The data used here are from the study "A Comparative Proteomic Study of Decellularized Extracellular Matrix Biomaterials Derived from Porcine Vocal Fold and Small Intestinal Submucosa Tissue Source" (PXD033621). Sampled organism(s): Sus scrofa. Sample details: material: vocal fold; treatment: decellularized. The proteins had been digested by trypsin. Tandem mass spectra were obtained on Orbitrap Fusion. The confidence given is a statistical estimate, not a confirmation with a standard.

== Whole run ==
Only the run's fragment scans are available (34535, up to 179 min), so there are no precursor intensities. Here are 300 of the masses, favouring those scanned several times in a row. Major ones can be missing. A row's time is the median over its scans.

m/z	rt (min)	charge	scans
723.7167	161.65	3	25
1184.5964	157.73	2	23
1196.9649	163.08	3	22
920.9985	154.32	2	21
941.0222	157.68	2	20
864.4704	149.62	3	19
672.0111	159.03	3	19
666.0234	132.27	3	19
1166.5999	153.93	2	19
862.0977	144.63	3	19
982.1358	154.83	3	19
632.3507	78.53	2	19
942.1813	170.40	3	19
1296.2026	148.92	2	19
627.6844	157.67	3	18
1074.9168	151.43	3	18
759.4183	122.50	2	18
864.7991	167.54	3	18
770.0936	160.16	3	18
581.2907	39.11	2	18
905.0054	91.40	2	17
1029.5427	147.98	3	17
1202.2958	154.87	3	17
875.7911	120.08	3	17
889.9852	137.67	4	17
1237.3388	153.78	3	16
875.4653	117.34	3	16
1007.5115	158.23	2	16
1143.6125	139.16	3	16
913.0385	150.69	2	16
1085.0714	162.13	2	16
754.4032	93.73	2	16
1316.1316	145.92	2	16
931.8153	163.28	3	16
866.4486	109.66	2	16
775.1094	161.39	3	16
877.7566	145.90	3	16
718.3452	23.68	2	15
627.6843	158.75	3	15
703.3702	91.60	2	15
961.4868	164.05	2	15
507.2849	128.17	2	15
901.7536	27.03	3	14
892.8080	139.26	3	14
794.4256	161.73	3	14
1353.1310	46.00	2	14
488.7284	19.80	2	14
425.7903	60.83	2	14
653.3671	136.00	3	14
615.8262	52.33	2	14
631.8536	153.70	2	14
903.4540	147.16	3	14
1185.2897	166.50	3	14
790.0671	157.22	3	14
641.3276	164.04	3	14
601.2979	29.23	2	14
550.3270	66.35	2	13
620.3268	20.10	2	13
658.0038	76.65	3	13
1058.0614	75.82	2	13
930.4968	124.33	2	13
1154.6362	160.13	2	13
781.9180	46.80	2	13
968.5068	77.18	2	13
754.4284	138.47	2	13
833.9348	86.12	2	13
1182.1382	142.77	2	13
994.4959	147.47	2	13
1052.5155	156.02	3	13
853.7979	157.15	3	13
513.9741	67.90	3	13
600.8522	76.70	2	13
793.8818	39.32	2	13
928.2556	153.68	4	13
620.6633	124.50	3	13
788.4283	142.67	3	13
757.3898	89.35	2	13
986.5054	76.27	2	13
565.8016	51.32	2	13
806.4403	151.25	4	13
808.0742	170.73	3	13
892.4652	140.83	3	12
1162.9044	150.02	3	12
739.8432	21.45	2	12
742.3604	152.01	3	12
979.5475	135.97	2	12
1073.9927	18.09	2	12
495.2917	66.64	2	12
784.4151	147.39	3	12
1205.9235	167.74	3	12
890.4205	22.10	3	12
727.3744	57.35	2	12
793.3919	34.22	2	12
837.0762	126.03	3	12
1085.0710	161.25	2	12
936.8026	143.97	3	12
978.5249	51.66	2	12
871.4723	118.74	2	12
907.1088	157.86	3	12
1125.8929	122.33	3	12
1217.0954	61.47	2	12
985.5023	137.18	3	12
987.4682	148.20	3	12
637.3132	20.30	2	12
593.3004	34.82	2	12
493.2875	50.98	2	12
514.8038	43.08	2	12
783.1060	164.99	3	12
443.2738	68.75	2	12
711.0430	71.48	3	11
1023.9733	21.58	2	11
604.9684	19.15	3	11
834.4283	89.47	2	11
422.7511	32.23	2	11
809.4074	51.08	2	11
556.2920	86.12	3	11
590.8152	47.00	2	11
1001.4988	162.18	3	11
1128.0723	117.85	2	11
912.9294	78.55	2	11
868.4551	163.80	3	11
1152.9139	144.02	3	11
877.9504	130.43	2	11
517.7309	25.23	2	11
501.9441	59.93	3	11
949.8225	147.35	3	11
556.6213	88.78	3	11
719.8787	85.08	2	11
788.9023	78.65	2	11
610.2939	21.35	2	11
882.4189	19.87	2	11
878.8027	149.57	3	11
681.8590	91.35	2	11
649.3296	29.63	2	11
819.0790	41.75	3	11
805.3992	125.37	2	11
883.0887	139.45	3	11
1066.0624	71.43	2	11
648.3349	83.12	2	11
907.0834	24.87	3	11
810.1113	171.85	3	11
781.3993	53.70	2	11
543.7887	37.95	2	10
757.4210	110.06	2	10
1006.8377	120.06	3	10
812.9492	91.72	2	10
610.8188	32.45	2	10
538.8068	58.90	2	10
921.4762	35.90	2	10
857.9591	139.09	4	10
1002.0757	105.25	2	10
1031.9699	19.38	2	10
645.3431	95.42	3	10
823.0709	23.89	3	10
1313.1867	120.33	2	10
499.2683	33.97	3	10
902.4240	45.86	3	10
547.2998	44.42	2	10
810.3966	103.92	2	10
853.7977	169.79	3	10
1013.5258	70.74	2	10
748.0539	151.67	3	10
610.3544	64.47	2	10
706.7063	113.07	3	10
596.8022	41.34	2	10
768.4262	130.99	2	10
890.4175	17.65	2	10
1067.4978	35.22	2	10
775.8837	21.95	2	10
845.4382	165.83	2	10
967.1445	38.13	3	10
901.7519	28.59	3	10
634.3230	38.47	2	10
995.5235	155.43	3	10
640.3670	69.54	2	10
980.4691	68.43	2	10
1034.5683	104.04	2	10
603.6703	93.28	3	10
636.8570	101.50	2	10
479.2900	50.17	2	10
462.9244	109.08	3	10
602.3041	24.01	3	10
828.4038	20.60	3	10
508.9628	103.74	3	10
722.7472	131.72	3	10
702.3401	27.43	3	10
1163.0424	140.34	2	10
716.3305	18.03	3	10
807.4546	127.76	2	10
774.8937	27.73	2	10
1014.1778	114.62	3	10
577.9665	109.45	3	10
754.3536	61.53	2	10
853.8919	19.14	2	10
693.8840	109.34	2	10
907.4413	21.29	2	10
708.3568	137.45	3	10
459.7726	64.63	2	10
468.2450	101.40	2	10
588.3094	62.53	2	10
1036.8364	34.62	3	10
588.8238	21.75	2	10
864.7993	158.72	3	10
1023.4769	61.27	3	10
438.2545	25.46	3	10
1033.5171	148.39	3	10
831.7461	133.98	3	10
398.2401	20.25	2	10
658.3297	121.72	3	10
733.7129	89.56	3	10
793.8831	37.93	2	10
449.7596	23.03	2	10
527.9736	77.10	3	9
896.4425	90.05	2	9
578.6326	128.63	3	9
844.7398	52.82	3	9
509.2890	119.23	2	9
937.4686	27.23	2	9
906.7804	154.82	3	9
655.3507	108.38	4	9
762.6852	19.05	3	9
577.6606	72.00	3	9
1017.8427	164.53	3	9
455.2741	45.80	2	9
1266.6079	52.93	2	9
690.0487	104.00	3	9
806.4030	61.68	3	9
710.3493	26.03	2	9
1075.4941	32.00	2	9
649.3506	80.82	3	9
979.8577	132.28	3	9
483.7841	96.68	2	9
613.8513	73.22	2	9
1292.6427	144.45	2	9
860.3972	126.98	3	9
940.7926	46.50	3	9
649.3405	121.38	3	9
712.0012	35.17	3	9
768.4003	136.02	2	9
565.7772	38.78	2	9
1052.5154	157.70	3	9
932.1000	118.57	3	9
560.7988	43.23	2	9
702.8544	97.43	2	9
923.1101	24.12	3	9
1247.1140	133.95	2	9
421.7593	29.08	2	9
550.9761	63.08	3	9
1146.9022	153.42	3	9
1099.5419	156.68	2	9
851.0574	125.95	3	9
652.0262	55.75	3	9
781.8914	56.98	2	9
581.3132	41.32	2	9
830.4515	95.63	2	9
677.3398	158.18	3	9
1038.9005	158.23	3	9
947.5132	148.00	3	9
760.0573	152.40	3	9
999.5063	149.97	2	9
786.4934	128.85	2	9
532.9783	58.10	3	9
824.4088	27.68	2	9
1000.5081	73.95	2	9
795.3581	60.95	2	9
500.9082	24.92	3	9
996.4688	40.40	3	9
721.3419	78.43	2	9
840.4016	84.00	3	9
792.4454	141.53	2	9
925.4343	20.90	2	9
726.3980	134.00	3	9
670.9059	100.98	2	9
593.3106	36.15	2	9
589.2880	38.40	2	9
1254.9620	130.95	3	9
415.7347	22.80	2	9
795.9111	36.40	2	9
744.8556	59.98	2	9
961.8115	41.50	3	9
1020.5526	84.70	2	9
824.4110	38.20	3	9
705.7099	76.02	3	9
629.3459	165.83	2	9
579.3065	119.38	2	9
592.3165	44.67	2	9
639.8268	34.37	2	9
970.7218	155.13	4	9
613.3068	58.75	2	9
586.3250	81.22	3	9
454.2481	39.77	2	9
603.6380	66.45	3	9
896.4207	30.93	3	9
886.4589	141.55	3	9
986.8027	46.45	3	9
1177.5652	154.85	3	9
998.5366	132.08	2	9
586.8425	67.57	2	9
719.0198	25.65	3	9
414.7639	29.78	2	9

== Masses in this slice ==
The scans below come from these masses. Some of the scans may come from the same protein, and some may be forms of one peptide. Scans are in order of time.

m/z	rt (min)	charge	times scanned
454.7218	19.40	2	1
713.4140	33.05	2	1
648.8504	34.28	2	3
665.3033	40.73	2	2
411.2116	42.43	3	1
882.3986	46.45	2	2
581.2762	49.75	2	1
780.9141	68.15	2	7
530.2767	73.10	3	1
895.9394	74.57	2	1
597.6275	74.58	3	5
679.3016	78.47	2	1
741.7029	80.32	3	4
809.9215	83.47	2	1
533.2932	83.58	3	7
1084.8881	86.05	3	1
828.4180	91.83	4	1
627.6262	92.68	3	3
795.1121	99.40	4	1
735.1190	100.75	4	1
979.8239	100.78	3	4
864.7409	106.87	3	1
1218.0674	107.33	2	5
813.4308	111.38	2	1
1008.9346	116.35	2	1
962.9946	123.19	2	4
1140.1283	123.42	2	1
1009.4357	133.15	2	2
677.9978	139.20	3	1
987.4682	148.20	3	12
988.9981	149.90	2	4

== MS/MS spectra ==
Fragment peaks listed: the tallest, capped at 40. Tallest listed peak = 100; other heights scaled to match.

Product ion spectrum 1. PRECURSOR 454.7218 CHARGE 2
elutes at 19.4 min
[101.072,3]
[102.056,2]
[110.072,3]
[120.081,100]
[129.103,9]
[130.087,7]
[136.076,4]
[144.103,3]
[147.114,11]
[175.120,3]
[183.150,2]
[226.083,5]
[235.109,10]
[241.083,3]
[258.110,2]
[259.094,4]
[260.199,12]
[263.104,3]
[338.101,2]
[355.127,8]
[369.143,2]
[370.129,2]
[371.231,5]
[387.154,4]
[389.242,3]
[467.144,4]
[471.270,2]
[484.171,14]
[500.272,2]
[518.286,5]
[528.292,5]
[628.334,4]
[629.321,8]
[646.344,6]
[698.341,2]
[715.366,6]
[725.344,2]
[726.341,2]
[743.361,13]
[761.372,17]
Assignments:
147.11 y1 +K
260.20 y2 +I
389.24 y3 +E
518.29 y4 +E
646.34 y5 +Q
761.37 y6 +S(fo)
263.10 b2 +FS(fo)
129.10 y1-H2O
130.09 y1-NH3
371.23 y3-H2O
500.27 y4-H2O
628.33 y5-H2O
629.32 y5-NH3
743.36 y6-H2O
235.11 a2
241.08 internal EE-H2O
258.11 internal QE
259.09 internal EE
369.14 internal QEE-H2O
387.15 internal QEE
101.07 Q immonium
102.06 E immonium
120.08 F immonium
Sequences that fit:
- FS(fo)QEEIK, probability 0.85
- (fo)-FSQEEIK, probability 0.05
The fragments leave the site open.

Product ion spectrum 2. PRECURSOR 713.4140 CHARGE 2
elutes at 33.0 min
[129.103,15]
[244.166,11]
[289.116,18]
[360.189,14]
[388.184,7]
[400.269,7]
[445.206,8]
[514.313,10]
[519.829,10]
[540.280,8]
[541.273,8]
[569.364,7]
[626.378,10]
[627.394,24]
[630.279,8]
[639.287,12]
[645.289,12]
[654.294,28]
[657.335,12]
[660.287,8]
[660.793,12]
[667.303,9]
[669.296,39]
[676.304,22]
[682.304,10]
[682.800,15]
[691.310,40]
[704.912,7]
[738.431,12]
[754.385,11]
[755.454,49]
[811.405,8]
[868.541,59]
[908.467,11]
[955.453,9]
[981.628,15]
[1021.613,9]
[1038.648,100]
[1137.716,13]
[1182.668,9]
Assignments:
244.17 y2 +PK
400.27 y3 +R
514.31 y4 +N
627.39 y5 +L
755.45 y6 +Q
868.54 y7 +I
981.63 y8 +L
1038.65 y9 +G
519.83 y9^2
1137.72 y10 +V
569.36 y10^2
626.38 y11^2 +N
289.12 b3 +SSN
388.18 b4 +V
445.21 b5 +G
1182.67 b11
129.10 y1-H2O
738.43 y6-NH3
1021.61 y9-NH3
540.28 b6-H2O
360.19 a4
Sequences that fit:
- SSNVGLIQLNRPK, probability 0.99

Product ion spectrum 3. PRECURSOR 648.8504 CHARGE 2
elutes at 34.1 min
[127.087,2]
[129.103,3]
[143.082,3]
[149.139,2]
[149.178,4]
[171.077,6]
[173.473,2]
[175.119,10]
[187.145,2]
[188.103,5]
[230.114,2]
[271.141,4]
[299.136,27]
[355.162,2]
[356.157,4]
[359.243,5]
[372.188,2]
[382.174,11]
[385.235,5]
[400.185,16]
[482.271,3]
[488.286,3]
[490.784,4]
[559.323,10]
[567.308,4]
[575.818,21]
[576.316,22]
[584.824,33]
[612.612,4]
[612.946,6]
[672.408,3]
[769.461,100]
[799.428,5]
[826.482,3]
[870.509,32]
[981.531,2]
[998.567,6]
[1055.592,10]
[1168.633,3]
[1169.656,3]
Assignments:
175.12 y1 +R
359.24 y3 +AI
488.29 y4 +E
559.32 y5 +A
672.41 y6 +I
769.46 y7 +P
385.24 y7^2
870.51 y8 +T
998.57 y9 +Q
1055.59 y10 +G
1168.63 y11 +P(ox)
584.82 y11^2
299.14 b4
490.78 y9-H2O^2
575.82 y11-H2O^2
271.14 a4
143.08 internal P(ox)G-CO
171.08 internal P(ox)G
230.11 internal QT
400.19 internal P(ox)GQT
576.32 y11-H2O^2 13C
Sequences that fit:
- GAP(ox)GQTPIAEAIR, probability 0.90

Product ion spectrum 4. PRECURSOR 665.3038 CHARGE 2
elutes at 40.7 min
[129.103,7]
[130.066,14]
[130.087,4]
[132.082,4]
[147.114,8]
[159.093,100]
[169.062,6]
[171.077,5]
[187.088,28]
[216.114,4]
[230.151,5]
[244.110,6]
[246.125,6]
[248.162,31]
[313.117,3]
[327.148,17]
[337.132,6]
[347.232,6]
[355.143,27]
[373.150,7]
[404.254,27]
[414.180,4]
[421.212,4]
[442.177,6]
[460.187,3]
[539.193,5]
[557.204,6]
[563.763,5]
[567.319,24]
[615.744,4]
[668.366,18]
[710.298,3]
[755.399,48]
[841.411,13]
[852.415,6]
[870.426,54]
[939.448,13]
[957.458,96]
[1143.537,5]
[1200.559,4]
Assignments:
147.11 y1 +K
248.16 y2 +T
347.23 y3 +V
404.25 y4 +G
567.32 y5 +Y
668.37 y6 +T
755.40 y7 +S
870.43 y8 +D
957.46 y9 +S
1143.54 y10 +W
1200.56 y11 +G
373.15 b3 +EGW
460.19 b4 +S
129.10 y1-H2O
130.09 y1-NH3
230.15 y2-H2O
852.42 y8-H2O
939.45 y9-H2O
563.76 y10-NH3^2
169.06 b2-H2O
355.14 b3-H2O
442.18 b4-H2O
557.20 b5-H2O
216.11 internal GW-CO
244.11 internal GW
421.21 internal TYGV
159.09 W immonium
Sequences that fit:
- EGWSDSTYGVTK, probability 0.99

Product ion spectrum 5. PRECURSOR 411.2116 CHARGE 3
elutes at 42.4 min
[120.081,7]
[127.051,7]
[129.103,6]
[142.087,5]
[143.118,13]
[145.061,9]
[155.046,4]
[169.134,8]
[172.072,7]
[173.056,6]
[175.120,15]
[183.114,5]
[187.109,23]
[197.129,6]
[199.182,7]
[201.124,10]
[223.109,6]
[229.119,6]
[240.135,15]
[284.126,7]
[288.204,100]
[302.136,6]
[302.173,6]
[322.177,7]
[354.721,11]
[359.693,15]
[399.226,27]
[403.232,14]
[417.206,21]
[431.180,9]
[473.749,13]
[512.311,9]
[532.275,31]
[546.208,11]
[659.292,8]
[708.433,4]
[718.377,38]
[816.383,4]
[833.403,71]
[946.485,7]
Assignments:
175.12 y1 +R
288.20 y2 +L
403.23 y3 +D
532.28 y4 +E
718.38 y5 +K(cm)
359.69 y5^2
833.40 y6 +D
417.21 y6^2
946.49 y7 +I
473.75 y7^2
173.06 b2 +DG
399.23 b4 +II
816.38 y6-NH3
155.05 b2-H2O
145.06 a2
201.12 internal ID-CO
229.12 internal ID
302.14 internal DK(cm)
431.18 internal DK(cm)E
546.21 internal DK(cm)ED
Sequences that fit:
- DGIIDK(cm)EDLR, probability 0.75

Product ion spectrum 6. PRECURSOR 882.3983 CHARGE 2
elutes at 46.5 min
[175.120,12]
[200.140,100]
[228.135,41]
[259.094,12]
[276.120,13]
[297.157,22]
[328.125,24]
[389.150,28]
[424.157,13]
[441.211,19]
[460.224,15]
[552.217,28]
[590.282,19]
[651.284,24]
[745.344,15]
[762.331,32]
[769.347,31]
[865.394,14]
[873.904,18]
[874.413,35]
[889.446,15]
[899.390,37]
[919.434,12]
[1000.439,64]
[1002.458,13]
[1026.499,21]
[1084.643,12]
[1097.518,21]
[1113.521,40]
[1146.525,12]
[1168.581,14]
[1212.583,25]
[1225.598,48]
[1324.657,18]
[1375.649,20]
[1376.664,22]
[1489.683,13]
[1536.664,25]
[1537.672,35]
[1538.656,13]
Assignments:
276.12 y2 +QE
590.28 y5 +AKD
762.33 y7 +GD
899.39 y8 +H
1000.44 y9 +T
1113.52 y10 +I
1212.58 y11 +V
1375.65 y12 +Y
1536.66 y13 +C(cm)
228.14 b2 +NI
389.15 b3 +C(cm)
552.22 b4 +Y
651.28 b5 +V
259.09 y2-NH3
200.14 a2
424.16 internal C(cm)YV
1376.66 y12 13C
1537.67 y13 13C
Sequences that fit:
- NIC(cm)YVITHGDAKDQE, probability 0.99

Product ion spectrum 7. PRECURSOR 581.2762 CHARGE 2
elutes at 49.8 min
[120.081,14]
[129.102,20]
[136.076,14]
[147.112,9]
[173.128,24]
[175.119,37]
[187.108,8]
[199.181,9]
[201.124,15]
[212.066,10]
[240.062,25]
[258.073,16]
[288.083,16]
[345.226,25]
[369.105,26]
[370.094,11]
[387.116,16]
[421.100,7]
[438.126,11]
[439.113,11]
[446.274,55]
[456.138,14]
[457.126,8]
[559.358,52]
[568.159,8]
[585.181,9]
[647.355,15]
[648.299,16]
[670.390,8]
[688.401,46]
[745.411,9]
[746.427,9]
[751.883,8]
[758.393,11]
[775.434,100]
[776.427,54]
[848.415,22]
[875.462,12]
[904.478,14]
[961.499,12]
Assignments:
175.12 y1 +R
345.23 y3 +GI
446.27 y4 +T
559.36 y5 +I
688.40 y6 +E
775.43 y7 +S
904.48 y8 +E
258.07 b2 +(fo)-DN
387.12 b3 +E
670.39 y6-H2O
240.06 b2-H2O
369.11 b3-H2O
456.14 b4-H2O
457.13 b4-NH3
585.18 b5-H2O
Sequences that fit:
- (fo)-DNESEITGIR, probability 0.85

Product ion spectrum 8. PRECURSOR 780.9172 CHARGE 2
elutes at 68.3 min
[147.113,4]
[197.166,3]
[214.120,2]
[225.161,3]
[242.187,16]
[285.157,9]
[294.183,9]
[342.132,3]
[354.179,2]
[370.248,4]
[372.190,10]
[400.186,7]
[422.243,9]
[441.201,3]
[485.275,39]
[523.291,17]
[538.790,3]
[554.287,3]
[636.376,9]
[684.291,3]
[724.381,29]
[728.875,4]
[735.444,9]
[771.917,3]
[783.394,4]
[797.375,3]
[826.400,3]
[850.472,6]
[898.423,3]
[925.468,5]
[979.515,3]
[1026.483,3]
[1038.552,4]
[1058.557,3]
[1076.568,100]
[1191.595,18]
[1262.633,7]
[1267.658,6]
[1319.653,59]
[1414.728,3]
Assignments:
147.11 y1 +K
294.18 y2 +F
422.24 y4 +GA
523.29 y5 +T
636.38 y6 +I
735.44 y7 +V
850.47 y8 +D
979.52 y9 +E
1076.57 y10 +P
538.79 y10^2
1191.60 y11 +D
1262.63 y12 +A
1319.65 y13 +G
724.38 y14^2 +K
242.19 b2 +LK
370.25 b4 +GA
485.28 b5 +D
826.40 b8 +PED
925.47 b9 +V
1038.55 b10 +I
1267.66 b13 +TGA
1414.73 b14 +F
1058.56 y10-H2O
225.16 b2-NH3
771.92 parent-H2O^2
342.13 internal DPE
372.19 internal KGAD
441.20 internal PEDV
554.29 internal PEDVI
Sequences that fit:
- LKGADPEDVITGAFK, probability 0.99

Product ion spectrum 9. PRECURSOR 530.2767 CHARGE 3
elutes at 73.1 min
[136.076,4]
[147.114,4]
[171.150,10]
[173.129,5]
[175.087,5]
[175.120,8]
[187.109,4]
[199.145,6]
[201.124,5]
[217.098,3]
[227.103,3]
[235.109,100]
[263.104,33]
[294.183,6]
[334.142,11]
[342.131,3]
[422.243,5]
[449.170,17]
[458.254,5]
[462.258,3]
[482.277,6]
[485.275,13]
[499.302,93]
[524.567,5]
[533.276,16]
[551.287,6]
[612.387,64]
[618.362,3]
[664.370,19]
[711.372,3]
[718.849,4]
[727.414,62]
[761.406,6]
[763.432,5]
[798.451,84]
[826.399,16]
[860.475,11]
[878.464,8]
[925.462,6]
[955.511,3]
Against scan 8, the neutral mass is about 27.99 Da heavier. Shared peaks include scan 8's b5, b8, b9, y1, y2 and y4. Moved by the same mass: scan 8's y5 to 551.29, y6 to 664.37, y7 to 763.43, y8 to 878.46.
Assignments:
147.11 y1 +K
294.18 y2 +F
422.24 y4 +GA
551.29 y5 +T(fo)
664.37 y6 +I
763.43 y7 +V
878.46 y8 +D
485.28 b5
711.37 b7 +PE
826.40 b8 +D
925.46 b9 +V
533.28 y5-H2O
Sequences that fit:
- LKGADPEDVIT(fo)GAFK, probability 0.90

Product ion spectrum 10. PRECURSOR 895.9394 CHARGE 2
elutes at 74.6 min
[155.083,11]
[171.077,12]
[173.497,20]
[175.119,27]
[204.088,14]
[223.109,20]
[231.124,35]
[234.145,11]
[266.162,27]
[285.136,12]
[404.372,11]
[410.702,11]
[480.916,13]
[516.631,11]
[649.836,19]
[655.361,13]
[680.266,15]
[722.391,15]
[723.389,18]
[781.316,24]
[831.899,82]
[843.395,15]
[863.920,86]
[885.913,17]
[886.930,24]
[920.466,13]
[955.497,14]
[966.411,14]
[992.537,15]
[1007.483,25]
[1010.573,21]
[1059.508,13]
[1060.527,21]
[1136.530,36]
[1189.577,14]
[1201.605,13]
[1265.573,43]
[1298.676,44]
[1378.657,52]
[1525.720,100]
Assignments:
175.12 y1 +R
680.27 y5
781.32 y6 +T
1007.48 y8 +LL
1136.53 y9 +E
1265.57 y10 +E
1378.66 y11 +L
1525.72 y12 +F
831.90 y13^2 +H
266.16 b2 +KH
655.36 b5 +FLE
1010.57 b8 +ELL
886.93 parent-H2O^2
285.14 internal HF
Sequences that fit:
- KHFLEELLTTQC(cm)DR, probability 0.99

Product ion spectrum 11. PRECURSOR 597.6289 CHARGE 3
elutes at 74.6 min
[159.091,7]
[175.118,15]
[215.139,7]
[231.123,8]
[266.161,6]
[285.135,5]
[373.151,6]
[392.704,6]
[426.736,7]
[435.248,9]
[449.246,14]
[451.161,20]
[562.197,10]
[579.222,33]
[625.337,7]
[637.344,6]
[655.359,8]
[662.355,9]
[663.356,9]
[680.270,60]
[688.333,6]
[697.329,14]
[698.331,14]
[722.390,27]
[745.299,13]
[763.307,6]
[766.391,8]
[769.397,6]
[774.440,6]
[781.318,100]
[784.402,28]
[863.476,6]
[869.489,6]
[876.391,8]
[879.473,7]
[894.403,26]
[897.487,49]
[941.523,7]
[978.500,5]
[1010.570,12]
Same neutral mass as scan 10, at another charge and at about the same time. Shared peaks include that scan's b2, b5, b8, y1, y5 and y6.
Assignments:
175.12 y1 +R
451.16 y3 +C(cm)D
579.22 y4 +Q
680.27 y5 +T
781.32 y6 +T
894.40 y7 +L
266.16 b2 +KH
655.36 b5 +FLE
784.40 b6 +E
392.70 b6^2
897.49 b7 +L
449.25 b7^2
1010.57 b8 +L
562.20 y4-NH3
763.31 y6-H2O
876.39 y7-H2O
637.34 b5-H2O
766.39 b6-H2O
879.47 b7-H2O
662.36 b11-NH3^2
869.49 a7
215.14 internal LT
285.14 internal HF
Sequences that fit:
- KHFLEELLTTQC(cm)DR, probability 0.99

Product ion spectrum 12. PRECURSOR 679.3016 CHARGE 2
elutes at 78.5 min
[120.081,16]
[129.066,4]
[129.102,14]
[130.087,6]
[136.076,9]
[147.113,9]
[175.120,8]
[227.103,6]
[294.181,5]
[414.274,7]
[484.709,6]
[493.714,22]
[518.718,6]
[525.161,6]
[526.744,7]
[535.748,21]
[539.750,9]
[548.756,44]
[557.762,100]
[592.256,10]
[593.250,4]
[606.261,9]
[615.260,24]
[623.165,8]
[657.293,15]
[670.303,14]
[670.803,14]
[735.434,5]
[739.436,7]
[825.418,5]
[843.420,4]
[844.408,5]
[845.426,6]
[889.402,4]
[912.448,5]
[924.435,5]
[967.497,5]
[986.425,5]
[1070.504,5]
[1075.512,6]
Assignments:
147.11 y1 +K
294.18 y2 +F
735.43 y7
557.76 y10^2 +PE(ca)D
129.07 b2 +GA
623.17 b6
129.10 y1-H2O
130.09 y1-NH3
548.76 y10-H2O^2
606.26 y11-H2O^2
670.30 parent-H2O^2
120.08 F immonium
670.80 parent-H2O^2 13C
Sequences that fit:
- GADPEDVITGAFK + a calcium ion in place of two protons (+37.947 Da) (site open), probability 0.40

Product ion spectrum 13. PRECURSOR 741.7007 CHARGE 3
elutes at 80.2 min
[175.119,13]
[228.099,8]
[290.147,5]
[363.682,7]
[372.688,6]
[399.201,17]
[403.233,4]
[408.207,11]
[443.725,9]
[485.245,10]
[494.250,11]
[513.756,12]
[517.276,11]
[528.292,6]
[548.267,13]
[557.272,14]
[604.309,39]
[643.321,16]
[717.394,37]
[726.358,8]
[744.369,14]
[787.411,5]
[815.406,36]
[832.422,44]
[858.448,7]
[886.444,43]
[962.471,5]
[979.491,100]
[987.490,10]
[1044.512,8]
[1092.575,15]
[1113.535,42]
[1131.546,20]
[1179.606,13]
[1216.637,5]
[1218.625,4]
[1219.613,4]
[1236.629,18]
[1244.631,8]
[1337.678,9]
Assignments:
175.12 y1 +R
290.15 y2 +D
403.23 y3 +L
517.28 y4 +N
604.31 y5 +S
717.39 y6 +I
832.42 y7 +D
979.49 y8 +F
1092.58 y9 +I
1179.61 y10 +S
1236.63 y11 +G
1337.68 y12 +T
528.29 b6
643.32 b7 +D
744.37 b8 +T
372.69 b8^2
815.41 b9 +A
408.21 b9^2
886.44 b10 +A
443.73 b10^2
987.49 b11 +T
494.25 b11^2
1044.51 b12 +G
1131.55 b13 +S
1244.63 b14 +I
962.47 y8-NH3
1218.63 y11-H2O
1219.61 y11-NH3
726.36 b8-H2O
363.68 b8-H2O^2
399.20 b9-H2O^2
485.25 b11-H2O^2
513.76 b12-H2O^2
1113.54 b13-H2O
557.27 b13-H2O^2
787.41 a9
858.45 a10
1216.64 a14
Sequences that fit:
- RGTGGVDTAATGSIFDISNLDR, probability 0.90

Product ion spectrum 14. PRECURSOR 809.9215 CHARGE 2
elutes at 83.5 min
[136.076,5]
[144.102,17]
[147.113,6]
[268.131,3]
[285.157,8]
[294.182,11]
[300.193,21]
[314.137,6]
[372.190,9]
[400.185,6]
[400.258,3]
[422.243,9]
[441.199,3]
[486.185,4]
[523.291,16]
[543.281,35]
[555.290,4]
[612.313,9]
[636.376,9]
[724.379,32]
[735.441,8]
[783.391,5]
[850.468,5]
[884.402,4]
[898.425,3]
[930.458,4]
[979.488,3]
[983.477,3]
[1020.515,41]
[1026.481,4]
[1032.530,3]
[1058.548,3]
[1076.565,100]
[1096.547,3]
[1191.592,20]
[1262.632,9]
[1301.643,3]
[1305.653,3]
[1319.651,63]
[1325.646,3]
Against scan 8, the neutral mass is about 58.01 Da heavier. Recurring here: that scan's y5, y6, y7, y8, y10, y11, y12 and y13. Shifted by that mass: scan 8's b2 to 300.19, b5 to 543.28, b8 to 884.40, b9 to 983.48, b10 to 1096.55.
Assignments:
147.11 y1 +K
294.18 y2 +F
422.24 y4 +GA
523.29 y5 +T
636.38 y6 +I
735.44 y7 +V
850.47 y8 +D
1076.57 y10 +PE
1191.59 y11 +D
1262.63 y12 +A
1319.65 y13 +G
300.19 b2 +LK(cm)
543.28 b5 +GAD
884.40 b8 +PED
983.48 b9 +V
1096.55 b10 +I
1058.55 y10-H2O
1301.64 y13-H2O
441.20 internal PEDV
Sequences that fit:
- LK(cm)GADPEDVITGAFK, probability 0.50

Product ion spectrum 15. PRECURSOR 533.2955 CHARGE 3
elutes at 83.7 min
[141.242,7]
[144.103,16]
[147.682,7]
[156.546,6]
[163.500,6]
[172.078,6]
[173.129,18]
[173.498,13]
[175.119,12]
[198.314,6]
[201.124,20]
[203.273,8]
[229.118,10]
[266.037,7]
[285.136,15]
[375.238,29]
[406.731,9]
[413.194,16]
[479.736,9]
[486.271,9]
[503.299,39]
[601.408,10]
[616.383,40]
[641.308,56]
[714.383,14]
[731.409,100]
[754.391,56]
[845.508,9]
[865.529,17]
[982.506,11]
Assignments:
175.12 y1 +R
375.24 y3 +SI
503.30 y4 +Q
616.38 y5 +L
731.41 y6 +D
285.14 b2 +FH
413.19 b3 +Q
641.31 b5 +LD
754.39 b6 +I
982.51 b8 +ID
486.27 y4-NH3
714.38 y6-NH3
173.13 internal SI-CO
201.12 internal SI
229.12 internal LD
Sequences that fit:
- FHQLDIIDLQSIR, probability 0.99

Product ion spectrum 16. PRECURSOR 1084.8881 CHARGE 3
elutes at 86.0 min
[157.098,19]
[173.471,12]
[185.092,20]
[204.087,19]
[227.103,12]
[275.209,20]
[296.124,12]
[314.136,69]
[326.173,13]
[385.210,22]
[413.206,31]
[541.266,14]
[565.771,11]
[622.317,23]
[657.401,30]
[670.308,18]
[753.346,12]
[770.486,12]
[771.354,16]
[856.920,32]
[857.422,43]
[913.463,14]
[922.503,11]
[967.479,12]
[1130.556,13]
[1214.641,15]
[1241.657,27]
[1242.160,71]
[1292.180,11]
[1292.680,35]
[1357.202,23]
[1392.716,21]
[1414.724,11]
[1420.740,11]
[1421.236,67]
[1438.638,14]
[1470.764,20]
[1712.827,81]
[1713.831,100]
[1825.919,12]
Assignments:
275.21 y2 +KK
922.50 y8
1712.83 y16
856.92 y16^2
1825.92 y17 +L
913.46 y17^2
1241.66 y23^2
1292.18 y24^2 +T
1420.74 y27^2 +GAE
185.09 b2 +SP
314.14 b3 +E
413.21 b4 +V
541.27 b6 +GA
670.31 b7 +E
771.35 b8 +T
967.48 b10 +PV
296.12 b3-H2O
753.35 b8-H2O
157.10 a2
385.21 a4
227.10 internal PE
326.17 internal PEV
657.40 internal PVYLAL
857.42 y16^2 13C
1242.16 y23^2 13C
1713.83 y16 13C
Sequences that fit:
- SPEVGAETPVYLALLPSDAEGPHGQFVTDKK, probability 0.90

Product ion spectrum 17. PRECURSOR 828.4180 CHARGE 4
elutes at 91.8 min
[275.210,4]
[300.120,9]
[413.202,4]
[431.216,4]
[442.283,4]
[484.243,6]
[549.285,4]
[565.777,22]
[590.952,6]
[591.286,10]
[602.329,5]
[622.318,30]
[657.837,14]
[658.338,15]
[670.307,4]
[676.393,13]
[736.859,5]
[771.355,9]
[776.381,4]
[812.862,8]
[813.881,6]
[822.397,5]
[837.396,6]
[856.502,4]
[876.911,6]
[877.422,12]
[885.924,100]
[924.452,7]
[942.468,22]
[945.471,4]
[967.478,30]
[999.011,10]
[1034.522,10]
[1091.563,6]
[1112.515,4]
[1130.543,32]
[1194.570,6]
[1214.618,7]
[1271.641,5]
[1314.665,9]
Assignments: no ion series assigned
Sequences that fit: unassigned

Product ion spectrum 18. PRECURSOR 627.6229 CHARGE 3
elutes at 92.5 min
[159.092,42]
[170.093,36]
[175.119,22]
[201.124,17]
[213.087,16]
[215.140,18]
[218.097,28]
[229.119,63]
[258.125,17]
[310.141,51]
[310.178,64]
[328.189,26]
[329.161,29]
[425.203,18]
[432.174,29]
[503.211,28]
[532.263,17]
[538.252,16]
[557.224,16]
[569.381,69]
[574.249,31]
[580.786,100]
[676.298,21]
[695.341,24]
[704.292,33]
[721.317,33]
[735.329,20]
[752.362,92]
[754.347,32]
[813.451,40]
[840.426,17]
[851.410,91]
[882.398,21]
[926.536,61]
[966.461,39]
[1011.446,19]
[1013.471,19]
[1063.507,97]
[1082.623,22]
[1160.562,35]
Assignments:
310.18 y2 +YK
425.20 y3 +D
695.34 y6 +GNV
752.36 y7 +G
966.46 y9 +DV
1063.51 y10 +P
532.26 y10^2
1160.56 y11 +P
580.79 y11^2
432.17 b3 +NMW
503.21 b4 +A
574.25 b5 +A
721.32 b6 +F
735.33 y7-NH3
557.22 b5-NH3
704.29 b6-NH3
218.10 a2
213.09 internal PD
258.13 internal WA
310.14 internal PPD
329.16 internal WAA
159.09 W immonium
Sequences that fit:
- NMWAAFPPDVGGNVDYK, probability 0.99

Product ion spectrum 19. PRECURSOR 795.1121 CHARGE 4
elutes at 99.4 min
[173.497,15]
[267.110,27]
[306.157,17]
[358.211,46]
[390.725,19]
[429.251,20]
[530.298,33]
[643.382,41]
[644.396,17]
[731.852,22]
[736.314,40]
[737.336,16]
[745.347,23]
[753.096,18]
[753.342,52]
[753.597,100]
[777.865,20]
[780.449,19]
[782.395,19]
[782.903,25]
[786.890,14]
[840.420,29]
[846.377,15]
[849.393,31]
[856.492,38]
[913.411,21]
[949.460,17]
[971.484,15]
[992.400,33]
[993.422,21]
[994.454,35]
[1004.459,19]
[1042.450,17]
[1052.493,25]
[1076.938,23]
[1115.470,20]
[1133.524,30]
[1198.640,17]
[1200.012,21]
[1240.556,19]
Assignments:
358.21 y3 +PNK
429.25 y4 +A
530.30 y5 +T
643.38 y6 +I
780.45 y7 +H
390.73 y7^2
1198.64 y11
782.40 y14^2 +HLD
753.10 y25^4
306.16 b3 +APH
913.41 b8
753.34 y25^4 13C
753.60 y25^4 13C2
782.90 y14^2 13C
Sequences that fit:
- APHETYDVYC(cm)YVDHLDGDVFHITAPNK, probability 0.90

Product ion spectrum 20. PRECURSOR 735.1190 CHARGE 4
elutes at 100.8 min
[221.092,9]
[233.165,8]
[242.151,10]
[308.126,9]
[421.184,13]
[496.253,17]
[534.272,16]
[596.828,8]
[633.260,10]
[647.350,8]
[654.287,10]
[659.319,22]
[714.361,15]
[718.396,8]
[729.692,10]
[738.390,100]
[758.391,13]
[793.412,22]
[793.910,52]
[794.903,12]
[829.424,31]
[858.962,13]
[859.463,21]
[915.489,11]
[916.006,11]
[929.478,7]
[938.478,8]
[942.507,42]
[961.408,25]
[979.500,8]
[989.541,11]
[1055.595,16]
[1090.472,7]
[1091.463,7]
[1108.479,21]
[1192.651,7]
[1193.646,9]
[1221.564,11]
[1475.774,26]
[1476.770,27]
Assignments:
496.25 y4
659.32 y5 +Y
758.39 y6 +V
829.42 y7 +A
942.51 y8 +I
1055.60 y9 +I
1192.65 y10 +H
596.83 y10^2
1475.77 y13 +PGE
738.39 y13^2
858.96 y15^2 +LQ
221.09 b2 +YG
308.13 b3 +S
633.26 b7
961.41 b10 +AQE
1108.48 b11 +F
1221.56 b12 +I
793.41 y14-H2O^2
793.91 y14-NH3^2
1090.47 b11-H2O
242.15 internal LQ
421.18 internal PGEH
534.27 internal PGEHI
647.35 internal PGEHII
859.46 y15^2 13C
1193.65 y10 13C
1476.77 y13 13C
Sequences that fit:
- YGSPGGNAQEFILQPGEHIIAVYGTYR, probability 0.50
- YGSPGGNAQEFILQPGEHILAVYGTYR, probability 0.50
I/L variants: identical fragment masses.

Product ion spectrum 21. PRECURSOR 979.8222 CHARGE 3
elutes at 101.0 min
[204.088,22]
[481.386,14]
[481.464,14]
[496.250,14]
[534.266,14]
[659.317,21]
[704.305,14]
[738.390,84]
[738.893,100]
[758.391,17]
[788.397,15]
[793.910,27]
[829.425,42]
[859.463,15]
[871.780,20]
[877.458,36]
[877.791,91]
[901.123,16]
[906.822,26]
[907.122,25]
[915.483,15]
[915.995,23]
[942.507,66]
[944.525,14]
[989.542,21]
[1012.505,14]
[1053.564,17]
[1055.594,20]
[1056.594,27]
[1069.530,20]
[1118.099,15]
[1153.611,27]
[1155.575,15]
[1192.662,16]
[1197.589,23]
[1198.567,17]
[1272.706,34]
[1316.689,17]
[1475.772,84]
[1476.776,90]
Assignments:
496.25 y4
659.32 y5 +Y
758.39 y6 +V
829.43 y7 +A
942.51 y8 +I
1055.59 y9 +I
1192.66 y10 +H
1475.77 y13 +PGE
738.39 y13^2
1053.56 y18^2
877.46 y24^3
704.31 b8
793.91 y14-NH3^2
738.89 y13^2 13C
877.79 y24^3 13C
1056.59 y9 13C
1476.78 y13 13C
Sequences that fit:
- YGSPGGNAQEFILQPGEHIIAVYGTYR, probability 0.45
- YGSPGGNAQEFILQPGEHILAVYGTYR, probability 0.45
I/L variants: identical fragment masses.

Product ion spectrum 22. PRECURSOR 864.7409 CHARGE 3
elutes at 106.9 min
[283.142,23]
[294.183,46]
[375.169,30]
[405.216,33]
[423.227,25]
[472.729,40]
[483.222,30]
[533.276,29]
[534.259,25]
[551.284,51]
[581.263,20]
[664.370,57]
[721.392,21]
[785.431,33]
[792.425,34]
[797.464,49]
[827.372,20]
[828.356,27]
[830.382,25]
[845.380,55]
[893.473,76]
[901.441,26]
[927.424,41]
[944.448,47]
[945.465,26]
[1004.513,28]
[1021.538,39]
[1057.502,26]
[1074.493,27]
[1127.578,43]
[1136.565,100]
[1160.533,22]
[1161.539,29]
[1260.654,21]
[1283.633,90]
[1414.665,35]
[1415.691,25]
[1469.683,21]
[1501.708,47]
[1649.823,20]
Assignments:
294.18 y2 +FK
423.23 y3 +E
551.28 y4 +Q
664.37 y5 +I
792.43 y6 +Q
893.47 y7 +T
1021.54 y8 +Q
1136.57 y9 +D
1283.63 y10 +F
1414.67 y11 +M
1501.71 y12 +S
845.38 b9
944.45 b10 +V
472.73 b10^2
405.22 y3-H2O
533.28 y4-H2O
534.26 y4-NH3
1004.51 y8-NH3
283.14 b3-NH3
483.22 b5-NH3
827.37 b9-H2O
828.36 b9-NH3
927.42 b10-NH3
1074.49 b11-NH3
1160.53 b12-H2O
581.26 b12-NH3^2
1161.54 b12-H2O 13C
Sequences that fit:
- R(cit)AAAEGSSNVFSMFDQTQIQEFK, probability 0.90

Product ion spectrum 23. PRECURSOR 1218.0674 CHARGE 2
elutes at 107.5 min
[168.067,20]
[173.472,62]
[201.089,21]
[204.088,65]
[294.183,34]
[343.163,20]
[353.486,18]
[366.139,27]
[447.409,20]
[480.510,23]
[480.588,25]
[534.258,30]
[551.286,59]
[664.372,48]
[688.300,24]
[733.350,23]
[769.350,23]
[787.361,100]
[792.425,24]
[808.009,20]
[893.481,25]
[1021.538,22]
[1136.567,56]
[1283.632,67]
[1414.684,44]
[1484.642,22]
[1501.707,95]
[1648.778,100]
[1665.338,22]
Relative to scan 22, this peptide measures about 157.08 Da lighter. Recurring here: that scan's y5, y6, y7, y8, y9, y10, y11 and y12. Moved by the same mass: that scan's b9 to 688.30 (b8 here), b10 to 787.36 (b9 here).
Assignments:
294.18 y2 +FK
551.29 y4 +QE
664.37 y5 +I
792.43 y6 +Q
893.48 y7 +T
1021.54 y8 +Q
1136.57 y9 +D
1283.63 y10 +F
1414.68 y11 +M
1501.71 y12 +S
1648.78 y13 +F
343.16 b4
688.30 b8
787.36 b9 +V
534.26 y4-NH3
769.35 b9-H2O
201.09 internal AE
Sequences that fit:
- AAAEGSSNVFSMFDQTQIQEFK, probability 0.99

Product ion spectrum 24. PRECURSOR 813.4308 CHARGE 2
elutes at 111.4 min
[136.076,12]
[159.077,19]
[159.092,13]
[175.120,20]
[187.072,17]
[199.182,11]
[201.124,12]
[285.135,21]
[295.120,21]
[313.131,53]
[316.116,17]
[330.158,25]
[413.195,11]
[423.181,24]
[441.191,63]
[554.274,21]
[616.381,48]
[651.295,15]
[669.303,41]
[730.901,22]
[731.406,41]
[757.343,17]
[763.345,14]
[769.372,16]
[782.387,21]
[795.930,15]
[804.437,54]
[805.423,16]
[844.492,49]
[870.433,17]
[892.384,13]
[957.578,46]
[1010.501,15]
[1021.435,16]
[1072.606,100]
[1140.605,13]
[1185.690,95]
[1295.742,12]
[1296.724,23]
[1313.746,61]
Relative to scan 15, this peptide measures about 27.98 Da heavier. Shared peaks include scan 15's y1, y5 and y6. Moved by the same mass: that scan's b5 to 669.30, b6 to 782.39, b8 to 1010.50.
Assignments:
175.12 y1 +R
616.38 y5
731.41 y6 +D
844.49 y7 +I
957.58 y8 +I
1072.61 y9 +D
1185.69 y10 +L
1313.75 y11 +Q
313.13 b2 +(fo)-FH
441.19 b3 +Q
554.27 b4 +L
669.30 b5 +D
782.39 b6 +I
1010.50 b8 +ID
1295.74 y11-H2O
1296.72 y11-NH3
295.12 b2-H2O
423.18 b3-H2O
651.30 b5-H2O
285.14 a2
413.20 a3
804.44 parent-H2O^2
201.12 internal SI
Sequences that fit:
- (fo)-FHQLDIIDLQSIR, probability 0.75

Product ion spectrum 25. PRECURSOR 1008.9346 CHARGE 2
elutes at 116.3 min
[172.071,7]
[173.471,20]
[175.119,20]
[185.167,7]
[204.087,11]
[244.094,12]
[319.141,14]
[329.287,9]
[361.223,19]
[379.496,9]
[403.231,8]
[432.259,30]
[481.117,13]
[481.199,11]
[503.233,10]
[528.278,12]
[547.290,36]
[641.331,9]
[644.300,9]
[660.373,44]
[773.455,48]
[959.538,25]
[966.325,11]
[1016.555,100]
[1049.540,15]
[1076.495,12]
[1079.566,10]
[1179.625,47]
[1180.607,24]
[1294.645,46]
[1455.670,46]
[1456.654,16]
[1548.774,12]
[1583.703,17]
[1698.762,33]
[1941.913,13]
Assignments:
175.12 y1 +R
361.22 y3 +SV
432.26 y4 +A
547.29 y5 +D
660.37 y6 +L
773.46 y7 +L
959.54 y8 +W
1016.56 y9 +G
1179.63 y10 +Y
1294.65 y11 +D
1455.67 y12 +C(cm)
1583.70 y13 +Q
1698.76 y14 +D
172.07 b2 +NG
319.14 b3 +F
244.09 internal DQ
Sequences that fit:
- NGFDQC(cm)DYGWLLDASVR, probability 0.90

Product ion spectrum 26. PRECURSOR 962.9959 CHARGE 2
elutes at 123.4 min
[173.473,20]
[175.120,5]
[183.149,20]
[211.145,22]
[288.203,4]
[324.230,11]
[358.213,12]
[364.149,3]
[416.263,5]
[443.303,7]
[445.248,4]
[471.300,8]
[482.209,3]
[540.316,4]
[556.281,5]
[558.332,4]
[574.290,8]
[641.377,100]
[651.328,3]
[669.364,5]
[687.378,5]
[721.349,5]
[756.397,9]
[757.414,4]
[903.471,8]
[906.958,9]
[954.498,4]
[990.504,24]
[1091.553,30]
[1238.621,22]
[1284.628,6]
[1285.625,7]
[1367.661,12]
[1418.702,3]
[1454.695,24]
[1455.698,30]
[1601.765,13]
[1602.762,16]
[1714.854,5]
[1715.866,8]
Assignments:
175.12 y1 +R
288.20 y2 +L
416.26 y4 +GA
641.38 y6 +PQ
756.40 y7 +D
903.47 y8 +F
990.50 y9 +S
1091.55 y10 +T
1238.62 y11 +F
1367.66 y12 +E
1454.70 y13 +S
1601.77 y14 +F
1714.85 y15 +L
211.15 b2 +LP
324.23 b3 +L
471.30 b4 +F
558.33 b5 +S
687.38 b6 +E
1284.63 b11
540.32 b5-H2O
669.36 b6-H2O
183.15 a2
443.30 a4
358.21 internal PLF
364.15 internal FSE
445.25 internal PLFS
574.29 internal PLFSE
1285.63 b11 13C
1455.70 y13 13C
1602.76 y14 13C
1715.87 y15 13C
Sequences that fit:
- LPLFSEFTSFDPQGALR, probability 0.99

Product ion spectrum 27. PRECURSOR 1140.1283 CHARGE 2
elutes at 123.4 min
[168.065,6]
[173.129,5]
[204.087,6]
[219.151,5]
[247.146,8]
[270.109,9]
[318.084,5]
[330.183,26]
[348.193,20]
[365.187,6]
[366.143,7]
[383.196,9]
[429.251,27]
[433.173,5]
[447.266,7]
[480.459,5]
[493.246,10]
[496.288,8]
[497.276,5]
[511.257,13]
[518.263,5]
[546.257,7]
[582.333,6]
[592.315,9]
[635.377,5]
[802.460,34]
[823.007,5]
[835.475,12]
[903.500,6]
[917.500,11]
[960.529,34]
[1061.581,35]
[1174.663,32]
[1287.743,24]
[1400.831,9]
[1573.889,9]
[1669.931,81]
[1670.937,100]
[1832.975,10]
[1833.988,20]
Assignments:
802.46 y8
903.50 y9 +T
960.53 y10 +G
1061.58 y11 +T
1174.66 y12 +L
1287.74 y13 +I
1400.83 y14 +I
1669.93 y17 +PGD
835.48 y17^2
1832.98 y18 +Y
247.15 b2 +FV
348.19 b3 +T
447.27 b4 +V
635.38 y13-H2O^2
330.18 b3-H2O
429.25 b4-H2O
592.32 b5-H2O
219.15 a2
270.11 internal PGD
383.20 internal PGDI
433.17 internal YPGD
1670.94 y17 13C
1833.99 y18 13C
Sequences that fit:
- FVTVYPGDIILTGTPAGVGVFR, probability 0.99

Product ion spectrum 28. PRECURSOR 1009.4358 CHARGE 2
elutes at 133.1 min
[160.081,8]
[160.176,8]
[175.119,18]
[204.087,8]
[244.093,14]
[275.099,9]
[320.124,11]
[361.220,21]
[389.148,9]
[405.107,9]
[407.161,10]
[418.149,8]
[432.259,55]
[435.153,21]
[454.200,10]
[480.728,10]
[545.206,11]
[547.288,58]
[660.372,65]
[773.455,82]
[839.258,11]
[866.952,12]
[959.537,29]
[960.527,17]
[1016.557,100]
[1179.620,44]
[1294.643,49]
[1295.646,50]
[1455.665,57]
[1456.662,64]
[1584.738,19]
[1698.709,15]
Against scan 25, this peptide measures about 1.00 Da heavier. Recurring here: that scan's y5, y6, y7, y8, y9, y10, y11 and y12.
Assignments:
175.12 y1 +R
361.22 y3 +SV
432.26 y4 +A
547.29 y5 +D
660.37 y6 +L
773.46 y7 +L
959.54 y8 +W
1016.56 y9 +G
1179.62 y10 +Y
1294.64 y11 +D
1455.67 y12 +C(cm)
320.12 b3 +N(deam)GF
435.15 b4 +D
839.26 b7 +QC(cm)D
545.21 b5-H2O
407.16 a4
244.09 internal DQ
405.11 internal DQC(cm)
1295.65 y11 13C
1456.66 y12 13C
Sequences that fit:
- N(deam)GFDQC(cm)DYGWLLDASVR, probability 0.98

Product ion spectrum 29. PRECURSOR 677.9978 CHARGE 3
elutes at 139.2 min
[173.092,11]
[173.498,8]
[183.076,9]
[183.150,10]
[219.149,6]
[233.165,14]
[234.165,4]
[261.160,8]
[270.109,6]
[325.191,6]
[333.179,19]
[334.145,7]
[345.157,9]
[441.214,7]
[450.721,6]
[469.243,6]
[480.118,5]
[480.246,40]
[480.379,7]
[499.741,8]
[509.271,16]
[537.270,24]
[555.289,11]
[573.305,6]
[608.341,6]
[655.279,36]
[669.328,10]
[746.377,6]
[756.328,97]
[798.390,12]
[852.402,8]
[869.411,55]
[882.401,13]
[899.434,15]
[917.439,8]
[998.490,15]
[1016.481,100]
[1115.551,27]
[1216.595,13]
Assignments:
333.18 y3 +GEK
480.25 y4 +F
756.33 y6 +T(fo)M(ox)
869.41 y7 +L
1016.48 y8 +F
1115.55 y9 +V
1216.60 y10 +T
669.33 b7
917.44 b9 +FT
499.74 y8-H2O^2
183.08 b2-H2O
270.11 b3-H2O
537.27 b6-H2O
798.39 b8-H2O
899.43 b9-H2O
998.49 b10-H2O
173.09 a2
233.17 internal FL-CO
261.16 internal FL
325.19 internal PIN
573.31 internal PINFT
Sequences that fit:
- EASGPINFTVFLT(fo)M(ox)FGEK, probability 0.40

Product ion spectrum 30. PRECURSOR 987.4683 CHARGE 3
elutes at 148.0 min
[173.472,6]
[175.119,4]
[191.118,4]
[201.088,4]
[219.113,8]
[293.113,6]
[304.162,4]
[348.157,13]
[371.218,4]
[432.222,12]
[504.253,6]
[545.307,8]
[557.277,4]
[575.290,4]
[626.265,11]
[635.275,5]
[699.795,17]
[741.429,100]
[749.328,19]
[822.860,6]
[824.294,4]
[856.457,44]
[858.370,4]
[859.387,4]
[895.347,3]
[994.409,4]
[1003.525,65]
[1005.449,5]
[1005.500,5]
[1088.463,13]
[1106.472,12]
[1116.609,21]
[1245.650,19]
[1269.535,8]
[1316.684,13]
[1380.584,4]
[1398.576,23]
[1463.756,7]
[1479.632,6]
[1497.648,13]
Assignments:
175.12 y1 +R
304.16 y2 +E
432.22 y3 +Q
545.31 y4 +I
741.43 y6 +PV
371.22 y6^2
856.46 y7 +D
1003.53 y8 +F
1116.61 y9 +L
1245.65 y10 +E
1316.68 y11 +A
1463.76 y12 +F
504.25 b5
575.29 b6 +A
1106.47 b11
1269.54 b12 +Y
1398.58 b13 +E
1497.65 b14 +V
557.28 b6-H2O
858.37 b9-H2O
1088.46 b11-H2O
1479.63 b14-H2O
191.12 internal FA-CO
201.09 internal AE
219.11 internal FA
293.11 internal YE
348.16 internal FAE
Sequences that fit:
- TVGM(ox)VAGDEETYEVFAELFDPVIQER, probability 0.99

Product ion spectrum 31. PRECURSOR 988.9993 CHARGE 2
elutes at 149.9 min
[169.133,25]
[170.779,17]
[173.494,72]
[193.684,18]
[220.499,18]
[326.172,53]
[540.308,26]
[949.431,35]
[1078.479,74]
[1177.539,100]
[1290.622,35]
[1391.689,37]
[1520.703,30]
Assignments:
949.43 y8
1078.48 y9 +E
1177.54 y10 +V
1290.62 y11 +L
1391.69 y12 +T
1520.70 y13 +E
326.17 internal PVE
Sequences that fit:
- IFPVETLVEEAIQC(cm)AEK, probability 0.90

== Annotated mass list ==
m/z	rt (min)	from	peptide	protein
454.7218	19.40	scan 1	FS(fo)QEEIK (site uncertain)	HUMMLC2B
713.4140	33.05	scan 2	SSNVGLIQLNRPK	ECHS1
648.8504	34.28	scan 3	GAP(ox)GQTPIAEAIR	Collagen alpha-6(IV) chain isoform 3 (A0A480QW40)
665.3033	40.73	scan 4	EGWSDSTYGVTK	CBR1
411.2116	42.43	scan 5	DGIIDK(cm)EDLR (uncertain)	HUMMLC2B, if the peptide is right
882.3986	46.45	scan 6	NIC(cm)YVITHGDAKDQE	HUMMLC2B
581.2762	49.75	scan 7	(fo)-DNESEITGIR	ZG16B
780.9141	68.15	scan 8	LKGADPEDVITGAFK	HUMMLC2B
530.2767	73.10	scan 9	LKGADPEDVIT(fo)GAFK	HUMMLC2B
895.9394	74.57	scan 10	KHFLEELLTTQC(cm)DR	HUMMLC2B
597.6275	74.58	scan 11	KHFLEELLTTQC(cm)DR	HUMMLC2B
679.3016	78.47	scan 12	GADPEDVITGAFK and a calcium ion in place of two protons (+37.947 Da), position not fixed by the fragments (only a guess)	HUMMLC2B, if the peptide is right
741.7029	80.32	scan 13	RGTGGVDTAATGSIFDISNLDR	CKMT1
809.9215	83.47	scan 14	LK(cm)GADPEDVITGAFK (uncertain)	HUMMLC2B, if the peptide is right
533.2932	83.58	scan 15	FHQLDIIDLQSIR	CBR1
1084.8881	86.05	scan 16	SPEVGAETPVYLALLPSDAEGPHGQFVTDKK	CBR1
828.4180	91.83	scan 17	unassigned	-
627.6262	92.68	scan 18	NMWAAFPPDVGGNVDYK	HUMMLC2B
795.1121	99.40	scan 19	APHETYDVYC(cm)YVDHLDGDVFHITAPNK	VCAN
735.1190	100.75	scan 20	YGSPGGNAQEFILQPGEHIIAVYGTYR (I or L uncertain)	ZG16B
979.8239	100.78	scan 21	YGSPGGNAQEFILQPGEHIIAVYGTYR (I or L uncertain)	ZG16B
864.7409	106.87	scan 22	R(cit)AAAEGSSNVFSMFDQTQIQEFK	HUMMLC2B
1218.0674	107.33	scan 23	AAAEGSSNVFSMFDQTQIQEFK	HUMMLC2B
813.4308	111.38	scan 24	(fo)-FHQLDIIDLQSIR (uncertain)	CBR1, if the peptide is right
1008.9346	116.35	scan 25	NGFDQC(cm)DYGWLLDASVR	VCAN
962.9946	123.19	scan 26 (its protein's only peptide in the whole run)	LPLFSEFTSFDPQGALR	SLA class II histocompatibility antigen, DQ haplotype C alpha chain (P15980) (rests on one peptide)
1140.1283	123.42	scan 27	FVTVYPGDIILTGTPAGVGVFR	FAHD2A
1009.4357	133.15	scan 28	N(deam)GFDQC(cm)DYGWLLDASVR	VCAN
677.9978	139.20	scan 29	EASGPINFTVFLT(fo)M(ox)FGEK (only a guess)	HUMMLC2B, if the peptide is right
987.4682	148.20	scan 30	TVGM(ox)VAGDEETYEVFAELFDPVIQER	CKMT1
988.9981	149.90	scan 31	IFPVETLVEEAIQC(cm)AEK	ECHS1

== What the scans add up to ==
- Scans 1, 6, 8, 9, 10, 11, 18, 22 and 23: 7 peptides of HUMMLC2B (HUMMLC2B, A1XQT5). These scans cover residues 9-31, 91-105 and 117-169 of its 169 residues. Scans 5, 12, 14 and 29 may belong here too.
- Scans 2 and 31: 2 peptides of Enoyl-CoA hydratase, mitochondrial (ECHS1, A0A287AA21). These scans cover residues 82-94 and 250-266 of its 328 residues.
- Scans 4, 15 and 16: 3 peptides of Carbonyl reductase [NADPH] 1 (CBR1, Q28960). These scans cover residues 59-71, 187-198 and 243-273 of its 289 residues. Scan 24 may belong here too.
- Scans 7, 20 and 21: 2 peptides of Zymogen granule protein 16B (ZG16B, A0A4X1VVM5). These scans cover residues 34-43 and 67-93 of its 169 residues.
- Scans 13 and 30: 2 peptides of Creatine kinase U-type, mitochondrial (CKMT1, Q29577). These scans cover residues 104-129 and 353-374 of its 416 residues.
- Scans 19, 25 and 28: 2 peptides of Versican core protein (VCAN, F1REZ2). These scans cover residues 309-335 and 364-380 of its 3456 residues.